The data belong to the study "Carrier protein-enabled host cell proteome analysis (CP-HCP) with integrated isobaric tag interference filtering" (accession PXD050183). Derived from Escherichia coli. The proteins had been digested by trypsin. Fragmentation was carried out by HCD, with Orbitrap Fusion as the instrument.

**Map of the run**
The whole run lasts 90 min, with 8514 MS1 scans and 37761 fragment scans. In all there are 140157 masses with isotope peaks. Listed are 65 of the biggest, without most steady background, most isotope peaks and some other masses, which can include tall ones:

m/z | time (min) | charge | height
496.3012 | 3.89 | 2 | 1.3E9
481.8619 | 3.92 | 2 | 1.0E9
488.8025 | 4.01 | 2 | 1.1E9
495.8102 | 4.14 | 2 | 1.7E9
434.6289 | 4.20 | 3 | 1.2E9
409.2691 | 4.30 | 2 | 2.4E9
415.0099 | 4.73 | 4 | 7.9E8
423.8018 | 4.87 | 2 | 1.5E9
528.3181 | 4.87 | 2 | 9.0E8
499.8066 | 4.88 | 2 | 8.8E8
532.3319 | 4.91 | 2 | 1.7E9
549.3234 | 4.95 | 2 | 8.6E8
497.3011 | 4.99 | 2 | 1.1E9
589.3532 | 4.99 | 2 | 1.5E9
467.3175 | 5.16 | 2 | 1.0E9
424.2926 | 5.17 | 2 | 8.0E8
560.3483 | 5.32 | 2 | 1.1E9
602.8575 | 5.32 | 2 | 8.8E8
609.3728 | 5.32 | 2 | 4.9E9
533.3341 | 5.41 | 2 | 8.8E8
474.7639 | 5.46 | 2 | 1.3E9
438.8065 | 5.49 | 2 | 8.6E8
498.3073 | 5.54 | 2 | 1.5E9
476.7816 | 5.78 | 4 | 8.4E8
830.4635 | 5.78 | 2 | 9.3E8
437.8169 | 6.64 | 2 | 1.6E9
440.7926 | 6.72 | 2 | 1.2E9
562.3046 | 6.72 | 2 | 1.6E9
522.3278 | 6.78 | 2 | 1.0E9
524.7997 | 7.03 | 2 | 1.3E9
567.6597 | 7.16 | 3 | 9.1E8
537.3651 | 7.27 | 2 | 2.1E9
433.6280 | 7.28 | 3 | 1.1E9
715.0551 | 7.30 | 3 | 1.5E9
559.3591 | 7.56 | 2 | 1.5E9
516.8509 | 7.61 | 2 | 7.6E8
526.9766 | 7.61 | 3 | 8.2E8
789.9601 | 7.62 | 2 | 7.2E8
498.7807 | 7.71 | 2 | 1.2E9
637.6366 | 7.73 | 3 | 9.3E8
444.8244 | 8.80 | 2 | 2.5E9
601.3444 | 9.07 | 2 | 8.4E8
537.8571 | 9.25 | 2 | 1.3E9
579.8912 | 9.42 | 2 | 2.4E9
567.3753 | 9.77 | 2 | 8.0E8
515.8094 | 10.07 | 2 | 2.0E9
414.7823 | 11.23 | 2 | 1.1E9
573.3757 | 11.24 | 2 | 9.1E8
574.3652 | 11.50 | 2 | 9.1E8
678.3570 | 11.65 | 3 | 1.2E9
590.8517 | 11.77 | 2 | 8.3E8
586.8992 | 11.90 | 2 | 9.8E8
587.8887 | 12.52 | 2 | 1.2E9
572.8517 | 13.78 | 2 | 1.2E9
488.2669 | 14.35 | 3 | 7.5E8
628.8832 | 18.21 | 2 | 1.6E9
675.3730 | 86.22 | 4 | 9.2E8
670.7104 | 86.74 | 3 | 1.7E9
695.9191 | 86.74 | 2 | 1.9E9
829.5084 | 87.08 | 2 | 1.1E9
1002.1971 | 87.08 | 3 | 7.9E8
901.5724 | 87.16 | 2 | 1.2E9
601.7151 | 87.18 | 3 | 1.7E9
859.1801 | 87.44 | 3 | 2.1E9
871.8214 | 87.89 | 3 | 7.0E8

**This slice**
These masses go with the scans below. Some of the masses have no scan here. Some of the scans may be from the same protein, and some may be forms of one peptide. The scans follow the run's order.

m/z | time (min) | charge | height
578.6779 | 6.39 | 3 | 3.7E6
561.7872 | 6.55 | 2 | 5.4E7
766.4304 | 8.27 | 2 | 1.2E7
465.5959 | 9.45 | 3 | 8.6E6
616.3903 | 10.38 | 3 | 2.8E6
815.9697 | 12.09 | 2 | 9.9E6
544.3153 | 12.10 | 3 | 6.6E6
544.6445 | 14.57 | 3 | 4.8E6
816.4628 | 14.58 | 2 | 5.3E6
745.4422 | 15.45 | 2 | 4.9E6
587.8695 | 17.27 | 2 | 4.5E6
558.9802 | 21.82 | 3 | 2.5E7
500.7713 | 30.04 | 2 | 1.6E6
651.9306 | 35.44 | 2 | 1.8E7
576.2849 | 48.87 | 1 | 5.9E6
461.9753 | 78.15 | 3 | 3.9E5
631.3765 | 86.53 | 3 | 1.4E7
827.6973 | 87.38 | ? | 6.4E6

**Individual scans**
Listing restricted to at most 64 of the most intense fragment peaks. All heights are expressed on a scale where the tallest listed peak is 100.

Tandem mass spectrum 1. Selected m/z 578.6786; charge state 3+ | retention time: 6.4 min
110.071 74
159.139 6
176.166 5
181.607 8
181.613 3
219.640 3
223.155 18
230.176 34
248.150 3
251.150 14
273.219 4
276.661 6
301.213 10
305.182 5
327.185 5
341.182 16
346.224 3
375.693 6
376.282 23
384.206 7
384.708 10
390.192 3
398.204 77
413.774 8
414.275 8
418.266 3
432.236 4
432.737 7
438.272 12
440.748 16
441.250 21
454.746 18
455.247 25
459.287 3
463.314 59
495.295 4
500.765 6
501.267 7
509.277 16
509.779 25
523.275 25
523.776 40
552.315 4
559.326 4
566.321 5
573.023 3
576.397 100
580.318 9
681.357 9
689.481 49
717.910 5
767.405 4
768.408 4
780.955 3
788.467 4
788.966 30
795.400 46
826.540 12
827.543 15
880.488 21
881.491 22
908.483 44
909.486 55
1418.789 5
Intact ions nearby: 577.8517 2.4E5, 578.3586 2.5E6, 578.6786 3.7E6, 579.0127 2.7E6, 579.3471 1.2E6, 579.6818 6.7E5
Peaks accounted for:
376.282	y1
463.314	y2
576.397	y3
689.481	y4
826.540	y5
413.774	y5^2
301.213	b1
438.272	b2
219.640	b2^2
495.295	b3
248.150	b3^2
552.315	b4
276.661	b4^2
681.357	b5
341.182	b5^2
795.400	b6
398.204	b6^2
908.483	b7
454.746	b7^2
523.275	b8^2
223.155	y2-H2O^2
273.219	a1
767.405	a6
880.488	a7
251.150	internal-IH
110.071	immonium H
414.275	y5^2 M+1
881.491	a7 M+1
ID: [TMT6plex]-AHGGENIHIISK[TMT6plex] (near certain)
From: Pyruvate kinase I (pykF, P0AD62)

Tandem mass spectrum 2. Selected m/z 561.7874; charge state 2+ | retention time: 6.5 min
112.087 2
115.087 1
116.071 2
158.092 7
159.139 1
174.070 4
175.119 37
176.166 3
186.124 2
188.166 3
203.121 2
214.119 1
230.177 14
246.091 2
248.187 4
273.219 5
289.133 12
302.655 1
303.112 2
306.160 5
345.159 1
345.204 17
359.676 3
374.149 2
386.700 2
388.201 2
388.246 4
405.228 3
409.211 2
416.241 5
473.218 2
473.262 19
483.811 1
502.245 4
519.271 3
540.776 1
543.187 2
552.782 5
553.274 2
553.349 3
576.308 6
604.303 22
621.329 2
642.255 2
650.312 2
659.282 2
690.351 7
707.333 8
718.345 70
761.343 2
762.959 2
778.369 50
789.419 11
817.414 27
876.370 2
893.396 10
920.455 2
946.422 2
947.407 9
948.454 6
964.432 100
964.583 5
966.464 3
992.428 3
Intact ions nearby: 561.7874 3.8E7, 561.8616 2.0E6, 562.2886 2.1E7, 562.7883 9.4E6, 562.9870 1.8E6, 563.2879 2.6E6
Peaks accounted for:
175.119	y1
306.160	y2
405.228	y3
519.271	y4
650.312	y5
707.333	y6
778.369	y7
345.204	b1
416.241	b2
473.262	b3
604.303	b4
718.345	b5
817.414	b6
948.454	b7
158.092	y1-NH3
289.133	y2-NH3
388.201	y3-NH3
502.245	y4-NH3
761.343	y7-NH3
388.246	a2
690.351	a5
789.419	a6
920.455	a7
552.782	p-H2O^2
553.274	p-NH3^2
186.124	internal-NV-CO
214.119	internal-NV
246.091	internal-MN
303.112	internal-GMN
345.159	internal-MNV
374.149	internal-AGMN
112.087	immonium R-NH3
ID: [TMT6plex]-DAGMNVMR (near certain)
From: Pyruvate kinase I (pykF, P0AD62)

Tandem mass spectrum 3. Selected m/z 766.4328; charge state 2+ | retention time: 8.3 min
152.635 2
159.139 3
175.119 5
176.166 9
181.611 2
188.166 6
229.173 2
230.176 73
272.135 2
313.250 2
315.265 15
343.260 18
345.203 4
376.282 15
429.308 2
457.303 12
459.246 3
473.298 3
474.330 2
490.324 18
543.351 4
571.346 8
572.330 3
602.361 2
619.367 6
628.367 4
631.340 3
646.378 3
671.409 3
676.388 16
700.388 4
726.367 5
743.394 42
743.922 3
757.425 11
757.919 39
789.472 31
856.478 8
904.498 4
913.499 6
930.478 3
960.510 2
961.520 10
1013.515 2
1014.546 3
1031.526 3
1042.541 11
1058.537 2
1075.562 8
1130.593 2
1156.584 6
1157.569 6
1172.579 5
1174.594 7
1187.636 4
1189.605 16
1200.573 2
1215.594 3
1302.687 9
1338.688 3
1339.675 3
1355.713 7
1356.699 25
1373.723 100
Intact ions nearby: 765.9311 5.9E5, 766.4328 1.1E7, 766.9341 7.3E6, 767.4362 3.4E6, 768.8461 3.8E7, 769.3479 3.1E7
Peaks accounted for:
376.282	y1
490.324	y2
619.367	y3
676.388	y4
789.472	y5
904.498	y6
961.520	y7
1075.562	y8
1189.605	y9
343.260	b1
457.303	b2
571.346	b3
628.367	b4
743.394	b5
856.478	b6
913.499	b7
1042.541	b8
1156.584	b9
473.298	y2-NH3
1058.537	y8-NH3
1172.579	y9-NH3
726.367	b5-NH3
315.265	a1
429.308	a2
543.351	a3
1014.546	a8
757.425	p-H2O^2
757.919	p-NH3^2
ID: [TMT6plex]-LNNGDLGENK[TMT6plex] (near certain)
From: Pyruvate kinase I (pykF, P0AD62)

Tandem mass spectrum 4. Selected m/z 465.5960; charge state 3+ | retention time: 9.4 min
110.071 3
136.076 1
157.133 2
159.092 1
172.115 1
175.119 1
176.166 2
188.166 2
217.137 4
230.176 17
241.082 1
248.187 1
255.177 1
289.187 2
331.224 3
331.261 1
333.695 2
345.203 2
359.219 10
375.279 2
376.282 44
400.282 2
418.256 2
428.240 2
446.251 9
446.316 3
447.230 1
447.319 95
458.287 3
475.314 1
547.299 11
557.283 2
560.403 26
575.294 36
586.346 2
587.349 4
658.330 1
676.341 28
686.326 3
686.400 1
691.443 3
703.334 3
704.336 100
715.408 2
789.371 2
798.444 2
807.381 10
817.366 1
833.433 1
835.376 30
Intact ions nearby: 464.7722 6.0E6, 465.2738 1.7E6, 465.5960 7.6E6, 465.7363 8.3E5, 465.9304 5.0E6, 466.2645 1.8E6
Peaks accounted for:
376.282	y1
447.319	y2
560.403	y3
691.443	y4
359.219	b1
446.251	b2
575.294	b3
704.336	b4
835.376	b5
428.240	b2-H2O
557.283	b3-H2O
686.326	b4-H2O
817.366	b5-H2O
331.224	a1
418.256	a2
547.299	a3
676.341	a4
807.381	a5
ID: [TMT6plex]-ESEEMLAK[TMT6plex] (near certain)
From: Pyruvate kinase I (pykF, P0AD62)

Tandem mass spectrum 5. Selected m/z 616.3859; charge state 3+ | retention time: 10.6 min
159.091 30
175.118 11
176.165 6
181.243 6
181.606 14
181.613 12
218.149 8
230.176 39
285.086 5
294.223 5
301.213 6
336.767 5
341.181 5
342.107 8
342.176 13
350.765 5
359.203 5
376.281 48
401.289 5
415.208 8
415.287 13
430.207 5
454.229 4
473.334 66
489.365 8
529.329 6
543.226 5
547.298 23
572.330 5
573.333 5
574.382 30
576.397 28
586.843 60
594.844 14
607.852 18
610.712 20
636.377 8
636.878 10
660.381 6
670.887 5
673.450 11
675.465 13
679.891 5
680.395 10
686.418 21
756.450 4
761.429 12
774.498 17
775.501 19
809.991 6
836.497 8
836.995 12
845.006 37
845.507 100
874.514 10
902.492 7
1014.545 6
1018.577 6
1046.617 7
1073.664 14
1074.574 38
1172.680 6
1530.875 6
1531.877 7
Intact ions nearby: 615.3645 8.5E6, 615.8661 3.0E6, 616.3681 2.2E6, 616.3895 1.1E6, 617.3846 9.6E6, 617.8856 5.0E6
Peaks accounted for:
376.281	y1
489.365	y2
576.397	y3
675.465	y4
1018.577	y8
294.223	b1^2
350.765	b2^2
415.287	b3^2
529.329	b6^2
1172.680	b7
586.843	b7^2
636.377	b8^2
679.891	b9^2
670.887	b9-H2O^2
610.712	p-NH3^3
636.878	b8^2 M+1
ID: [TMT6plex]-K[TMT6plex]LEGGNDVSLK[TMT6plex] (near certain)
From: Pyruvate kinase I (pykF, P0AD62)

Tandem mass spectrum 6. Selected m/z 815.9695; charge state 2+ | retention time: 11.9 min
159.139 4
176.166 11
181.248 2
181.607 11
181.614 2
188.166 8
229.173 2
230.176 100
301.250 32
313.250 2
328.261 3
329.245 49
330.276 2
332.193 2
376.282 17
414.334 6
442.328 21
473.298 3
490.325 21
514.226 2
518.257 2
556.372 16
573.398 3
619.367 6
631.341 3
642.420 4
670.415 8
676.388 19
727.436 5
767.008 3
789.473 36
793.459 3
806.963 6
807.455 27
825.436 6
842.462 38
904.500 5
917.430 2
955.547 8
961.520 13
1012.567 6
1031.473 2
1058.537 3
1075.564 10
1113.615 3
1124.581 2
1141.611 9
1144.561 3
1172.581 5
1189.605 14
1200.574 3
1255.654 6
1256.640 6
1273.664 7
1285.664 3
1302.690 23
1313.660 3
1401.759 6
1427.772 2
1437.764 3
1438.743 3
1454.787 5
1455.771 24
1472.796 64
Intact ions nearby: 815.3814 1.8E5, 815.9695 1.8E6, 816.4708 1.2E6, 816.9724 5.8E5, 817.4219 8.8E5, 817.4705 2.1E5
Relative to scan 3, the neutral mass is about 99.07 Da heavier. Shared peaks include that scan's y2, y3, y4, y5, y6, y7, y8 and y9. Moved by the same mass: that scan's b1 to 442.328 (b2 here), b2 to 556.372 (b3 here), b3 to 670.415 (b4 here), b4 to 727.436 (b5 here), b5 to 842.462 (b6 here).
Peaks accounted for:
376.282	y1
490.325	y2
619.367	y3
676.388	y4
789.473	y5
904.500	y6
961.520	y7
1075.564	y8
1189.605	y9
1302.690	y10
329.245	b1
442.328	b2
556.372	b3
670.415	b4
727.436	b5
842.462	b6
955.547	b7
1012.567	b8
1141.611	b9
1255.654	b10
473.298	y2-NH3
1058.537	y8-NH3
1172.581	y9-NH3
1285.664	y10-NH3
825.436	b6-NH3
1124.581	b9-NH3
301.250	a1
414.334	a2
642.420	a4
1113.615	a9
806.963	p-H2O^2
807.455	p-NH3^2
ID: [TMT6plex]-VLNNGDLGENK[TMT6plex] (near certain)
From: Pyruvate kinase I (pykF, P0AD62)

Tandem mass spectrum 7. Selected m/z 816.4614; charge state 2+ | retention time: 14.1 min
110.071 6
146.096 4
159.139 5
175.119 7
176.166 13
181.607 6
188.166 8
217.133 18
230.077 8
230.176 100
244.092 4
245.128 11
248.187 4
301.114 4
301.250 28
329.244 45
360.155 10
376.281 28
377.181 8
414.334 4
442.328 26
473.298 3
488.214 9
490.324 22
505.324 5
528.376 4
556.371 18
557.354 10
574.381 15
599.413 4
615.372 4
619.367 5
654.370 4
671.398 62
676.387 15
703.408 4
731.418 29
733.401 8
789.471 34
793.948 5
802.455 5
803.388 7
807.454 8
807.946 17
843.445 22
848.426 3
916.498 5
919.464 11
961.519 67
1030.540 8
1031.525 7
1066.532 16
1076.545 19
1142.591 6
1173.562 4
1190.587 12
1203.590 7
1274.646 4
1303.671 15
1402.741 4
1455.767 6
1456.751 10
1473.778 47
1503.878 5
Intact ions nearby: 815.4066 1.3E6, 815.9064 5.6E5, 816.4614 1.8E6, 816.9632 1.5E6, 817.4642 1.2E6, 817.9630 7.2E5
Against scan 6, the neutral mass is about 0.98 Da heavier. The peaks in common include that scan's b2, b3, y1, y2, y3, y4, y5 and y7. Shifted by that mass: scan 6's b4 to 671.398, b6 to 843.445, b9 to 1142.591, y8 to 1076.545, y9 to 1190.587.
Peaks accounted for:
376.281	y1
490.324	y2
619.367	y3
676.387	y4
789.471	y5
961.519	y7
1076.545	y8
1190.587	y9
1303.671	y10
329.244	b1
442.328	b2
556.371	b3
671.398	b4
843.445	b6
1142.591	b9
473.298	y2-NH3
1173.562	y9-NH3
654.370	b4-NH3
301.250	a1
414.334	a2
528.376	a3
807.454	p-H2O^2
807.946	p-NH3^2
230.077	internal-NN[Deamidated]
244.092	internal-EN
301.114	internal-GEN
ID: [TMT6plex]-VLNN[Deamidated]GDLGENK[TMT6plex] (near certain)
From: Pyruvate kinase I (pykF, P0AD62)

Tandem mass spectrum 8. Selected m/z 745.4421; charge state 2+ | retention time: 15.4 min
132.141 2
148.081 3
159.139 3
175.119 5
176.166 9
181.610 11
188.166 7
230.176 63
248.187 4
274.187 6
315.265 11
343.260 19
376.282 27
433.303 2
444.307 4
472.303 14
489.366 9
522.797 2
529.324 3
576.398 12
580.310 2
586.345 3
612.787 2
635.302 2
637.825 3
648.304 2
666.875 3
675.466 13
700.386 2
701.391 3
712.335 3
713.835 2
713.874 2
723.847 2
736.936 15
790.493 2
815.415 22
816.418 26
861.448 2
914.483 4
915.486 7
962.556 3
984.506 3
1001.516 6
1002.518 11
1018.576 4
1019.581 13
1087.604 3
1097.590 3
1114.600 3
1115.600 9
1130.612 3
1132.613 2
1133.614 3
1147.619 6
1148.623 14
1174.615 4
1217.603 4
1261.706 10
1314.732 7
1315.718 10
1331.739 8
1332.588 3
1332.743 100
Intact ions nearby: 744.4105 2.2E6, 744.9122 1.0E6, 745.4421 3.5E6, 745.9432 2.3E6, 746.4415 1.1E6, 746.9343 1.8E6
Relative to scan 5, this peptide measures about 357.27 Da lighter. Shared peaks include scan 5's y1, y2, y3, y4 and y8. Shifted by that mass: scan 5's b7 to 815.415 (b6 here).
Peaks accounted for:
376.282	y1
489.366	y2
576.398	y3
675.466	y4
790.493	y5
1018.576	y8
1147.619	y9
343.260	b1
472.303	b2
529.324	b3
586.345	b4
700.386	b5
815.415	b6
914.483	b7
1001.516	b8
1114.600	b9
1130.612	y9-NH3
984.506	b8-NH3
1097.590	b9-NH3
315.265	a1
444.307	a2
736.936	p-NH3^2
ID: [TMT6plex]-LEGGNDVSLK[TMT6plex] (near certain)
From: Pyruvate kinase I (pykF, P0AD62)

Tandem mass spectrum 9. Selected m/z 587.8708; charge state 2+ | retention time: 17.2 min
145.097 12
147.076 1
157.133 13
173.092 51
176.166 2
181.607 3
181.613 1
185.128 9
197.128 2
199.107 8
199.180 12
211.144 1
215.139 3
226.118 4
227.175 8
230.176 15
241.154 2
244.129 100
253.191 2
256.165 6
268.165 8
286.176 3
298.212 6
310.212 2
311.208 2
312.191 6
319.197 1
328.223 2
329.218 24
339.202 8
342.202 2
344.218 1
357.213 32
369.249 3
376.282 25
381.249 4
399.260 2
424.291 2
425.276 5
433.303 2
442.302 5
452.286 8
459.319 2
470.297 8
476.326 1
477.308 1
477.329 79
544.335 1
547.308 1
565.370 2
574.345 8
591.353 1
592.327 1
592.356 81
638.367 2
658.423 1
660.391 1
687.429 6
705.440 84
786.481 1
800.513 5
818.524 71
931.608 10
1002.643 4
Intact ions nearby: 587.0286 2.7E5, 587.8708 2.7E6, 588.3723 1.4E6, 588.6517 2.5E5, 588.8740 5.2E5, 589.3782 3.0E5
Peaks accounted for:
376.282	y1
477.329	y2
592.356	y3
705.440	y4
818.524	y5
931.608	y6
1002.643	y7
173.092	b2
244.129	b3
357.213	b4
470.297	b5
459.319	y2-H2O
574.345	y3-H2O
687.429	y4-H2O
344.218	y4-H2O^2
800.513	y5-H2O
226.118	b3-H2O
339.202	b4-H2O
452.286	b5-H2O
565.370	b6-H2O
145.097	a2
329.218	a4
442.302	a5
157.133	internal-AI-CO
185.128	internal-AI
199.180	internal-IL-CO
227.175	internal-IL
256.165	internal-AAI
298.212	internal-AIL
342.202	internal-LLD
369.249	internal-AAIL
ID: TAAILLDTK[TMT6plex] (near certain)
From: Pyruvate kinase I (pykF, P0AD62)

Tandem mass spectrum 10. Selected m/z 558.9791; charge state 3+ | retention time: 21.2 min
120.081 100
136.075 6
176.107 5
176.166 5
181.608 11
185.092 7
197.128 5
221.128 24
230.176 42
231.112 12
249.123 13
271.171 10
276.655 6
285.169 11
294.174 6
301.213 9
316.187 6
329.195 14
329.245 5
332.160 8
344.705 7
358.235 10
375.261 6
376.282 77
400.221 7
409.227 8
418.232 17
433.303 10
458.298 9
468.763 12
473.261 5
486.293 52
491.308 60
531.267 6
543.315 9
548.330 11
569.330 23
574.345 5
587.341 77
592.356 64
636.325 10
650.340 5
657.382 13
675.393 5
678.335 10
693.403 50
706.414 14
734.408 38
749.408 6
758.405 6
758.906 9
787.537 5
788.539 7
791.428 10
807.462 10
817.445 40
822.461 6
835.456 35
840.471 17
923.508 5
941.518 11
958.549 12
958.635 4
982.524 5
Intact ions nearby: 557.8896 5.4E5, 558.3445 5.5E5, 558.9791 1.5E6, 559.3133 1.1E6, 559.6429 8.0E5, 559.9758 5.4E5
Peaks accounted for:
376.282	y1
491.308	y2
592.356	y3
693.403	y4
840.471	y5
941.518	y6
301.213	b1
358.235	b2
486.293	b3
587.341	b4
734.408	b5
835.456	b6
982.524	b7
574.345	y3-H2O
675.393	y4-H2O
822.461	y5-H2O
923.508	y6-H2O
650.340	y9-H2O^2
569.330	b4-H2O
817.445	b6-H2O
458.298	a3
706.414	a5
807.462	a6
221.128	internal-TF-CO
231.112	internal-TF-H2O
249.123	internal-TF
120.081	immonium F
ID: [TMT6plex]-AGQTFTFTTDK[TMT6plex] (near certain)
From: Pyruvate kinase I (pykF, P0AD62)

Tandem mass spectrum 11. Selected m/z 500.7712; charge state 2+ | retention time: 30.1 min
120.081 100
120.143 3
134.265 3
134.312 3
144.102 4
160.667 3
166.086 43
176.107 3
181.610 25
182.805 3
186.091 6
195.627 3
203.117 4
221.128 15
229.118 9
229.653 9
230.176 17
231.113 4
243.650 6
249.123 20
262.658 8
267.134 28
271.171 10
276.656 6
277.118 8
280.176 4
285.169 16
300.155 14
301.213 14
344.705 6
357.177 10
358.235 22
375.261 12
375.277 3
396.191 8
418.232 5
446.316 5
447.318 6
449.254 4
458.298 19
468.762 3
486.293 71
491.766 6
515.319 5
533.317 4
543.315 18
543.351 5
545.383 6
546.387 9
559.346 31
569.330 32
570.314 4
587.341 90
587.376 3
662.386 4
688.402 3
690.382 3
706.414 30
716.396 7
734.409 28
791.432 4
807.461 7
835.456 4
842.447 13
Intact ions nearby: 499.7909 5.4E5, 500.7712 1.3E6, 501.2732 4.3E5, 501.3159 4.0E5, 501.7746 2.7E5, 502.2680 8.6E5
Compared with scan 10, the neutral mass is about 674.39 Da lighter. Shared peaks include that scan's b1, b2, b3, b4, b5 and b6. Moved by the same mass: that scan's y5 to 166.086 (y1 here), y6 to 267.134 (y2 here).
Peaks accounted for:
166.086	y1
267.134	y2
301.213	b1
358.235	b2
486.293	b3
587.341	b4
734.409	b5
835.456	b6
249.123	y2-H2O
396.191	y3-H2O
569.330	b4-H2O
570.314	b4-NH3
716.396	b5-H2O
458.298	a3
559.346	a4
706.414	a5
807.461	a6
491.766	p-H2O^2
186.091	internal-GQ
120.081	immonium F
ID: [TMT6plex]-AGQTFTF (near certain)
From: Pyruvate kinase I (pykF, P0AD62)

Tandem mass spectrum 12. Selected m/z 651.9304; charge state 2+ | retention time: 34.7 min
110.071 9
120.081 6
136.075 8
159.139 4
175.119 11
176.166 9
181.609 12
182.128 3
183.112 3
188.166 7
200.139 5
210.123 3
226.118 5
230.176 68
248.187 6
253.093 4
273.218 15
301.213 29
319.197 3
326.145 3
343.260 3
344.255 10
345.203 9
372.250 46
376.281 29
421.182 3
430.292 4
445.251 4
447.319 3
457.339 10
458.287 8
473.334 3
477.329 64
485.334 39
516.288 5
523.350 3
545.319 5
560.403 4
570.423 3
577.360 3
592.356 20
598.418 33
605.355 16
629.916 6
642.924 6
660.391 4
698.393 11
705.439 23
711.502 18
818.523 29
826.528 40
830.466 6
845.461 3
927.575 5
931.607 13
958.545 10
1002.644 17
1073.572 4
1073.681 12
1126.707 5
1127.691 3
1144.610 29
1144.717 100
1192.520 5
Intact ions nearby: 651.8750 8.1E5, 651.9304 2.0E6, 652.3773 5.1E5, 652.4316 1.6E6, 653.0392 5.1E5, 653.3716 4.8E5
Relative to scan 9, this peptide measures about 128.12 Da heavier. Recurring here: scan 9's y1, y2, y3, y4, y5, y6 and y7. Shifted by that mass: that scan's b2 to 301.213 (b1 here), b3 to 372.250 (b2 here), b4 to 485.334 (b3 here), b5 to 598.418 (b4 here).
Peaks accounted for:
376.281	y1
477.329	y2
592.356	y3
705.439	y4
818.523	y5
931.607	y6
1002.644	y7
301.213	b1
372.250	b2
485.334	b3
598.418	b4
711.502	b5
826.528	b6
927.575	b7
273.218	a1
344.255	a2
457.339	a3
570.423	a4
642.924	p-H2O^2
ID: [TMT6plex]-AAILLDTK[TMT6plex] (near certain)
From: Pyruvate kinase I (pykF, P0AD62)

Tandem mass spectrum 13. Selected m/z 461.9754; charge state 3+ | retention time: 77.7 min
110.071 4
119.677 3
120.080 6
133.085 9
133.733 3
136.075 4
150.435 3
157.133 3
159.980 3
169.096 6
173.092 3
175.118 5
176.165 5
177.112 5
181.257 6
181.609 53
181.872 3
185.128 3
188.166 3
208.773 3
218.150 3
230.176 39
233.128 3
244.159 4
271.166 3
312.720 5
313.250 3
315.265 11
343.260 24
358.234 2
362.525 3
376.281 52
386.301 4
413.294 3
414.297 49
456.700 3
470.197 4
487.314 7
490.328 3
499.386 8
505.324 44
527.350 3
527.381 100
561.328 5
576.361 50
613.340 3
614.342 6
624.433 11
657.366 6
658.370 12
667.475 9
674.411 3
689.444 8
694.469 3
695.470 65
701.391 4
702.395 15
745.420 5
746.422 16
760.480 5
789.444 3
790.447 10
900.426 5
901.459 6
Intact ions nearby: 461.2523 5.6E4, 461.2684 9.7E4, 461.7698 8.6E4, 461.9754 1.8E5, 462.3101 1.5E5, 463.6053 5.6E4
Peaks accounted for:
376.281	y1
505.324	y2
576.361	y3
689.444	y4
760.480	y5
343.260	b1
414.297	b2
527.381	b3
624.433	b4
695.470	b5
487.314	y2-H2O
244.159	y2-H2O^2
315.265	a1
386.301	a2
499.386	a3
667.475	a5
ID: [TMT6plex]-IALPALAEK[TMT6plex] (near certain)
From: Pyruvate kinase I (pykF, P0AD62)

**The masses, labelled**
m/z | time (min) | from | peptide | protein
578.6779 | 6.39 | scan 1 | [TMT6plex]-AHGGENIHIISK[TMT6plex] | pykF
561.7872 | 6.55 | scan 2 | [TMT6plex]-DAGMNVMR | pykF
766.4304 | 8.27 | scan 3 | [TMT6plex]-LNNGDLGENK[TMT6plex] | pykF
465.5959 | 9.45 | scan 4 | [TMT6plex]-ESEEMLAK[TMT6plex] | pykF
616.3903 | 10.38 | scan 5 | [TMT6plex]-K[TMT6plex]LEGGNDVSLK[TMT6plex] | pykF
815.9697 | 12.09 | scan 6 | [TMT6plex]-VLNNGDLGENK[TMT6plex] | pykF
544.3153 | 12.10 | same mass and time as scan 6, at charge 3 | [TMT6plex]-VLNNGDLGENK[TMT6plex] | pykF
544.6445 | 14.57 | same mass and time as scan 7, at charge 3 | [TMT6plex]-VLNN[Deamidated]GDLGENK[TMT6plex] | pykF
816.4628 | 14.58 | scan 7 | [TMT6plex]-VLNN[Deamidated]GDLGENK[TMT6plex] | pykF
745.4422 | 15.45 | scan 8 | [TMT6plex]-LEGGNDVSLK[TMT6plex] | pykF
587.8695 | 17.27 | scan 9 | TAAILLDTK[TMT6plex] | pykF
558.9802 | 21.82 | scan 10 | [TMT6plex]-AGQTFTFTTDK[TMT6plex] | pykF
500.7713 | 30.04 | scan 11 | [TMT6plex]-AGQTFTF | pykF
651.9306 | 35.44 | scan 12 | [TMT6plex]-AAILLDTK[TMT6plex] | pykF
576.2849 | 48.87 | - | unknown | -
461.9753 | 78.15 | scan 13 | [TMT6plex]-IALPALAEK[TMT6plex] | pykF
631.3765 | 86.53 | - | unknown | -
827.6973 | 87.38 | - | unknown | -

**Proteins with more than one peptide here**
- Scans 1, 2, 3, 4, 5, 6, 7, 8, 9, 10, 11, 12 and 13: 12 peptides of Pyruvate kinase I (pykF, P0AD62). These scans cover residues 15-22, 25-32, 60-68, 76-97, 146-156, 165-173 and 209-220 of its 470 residues.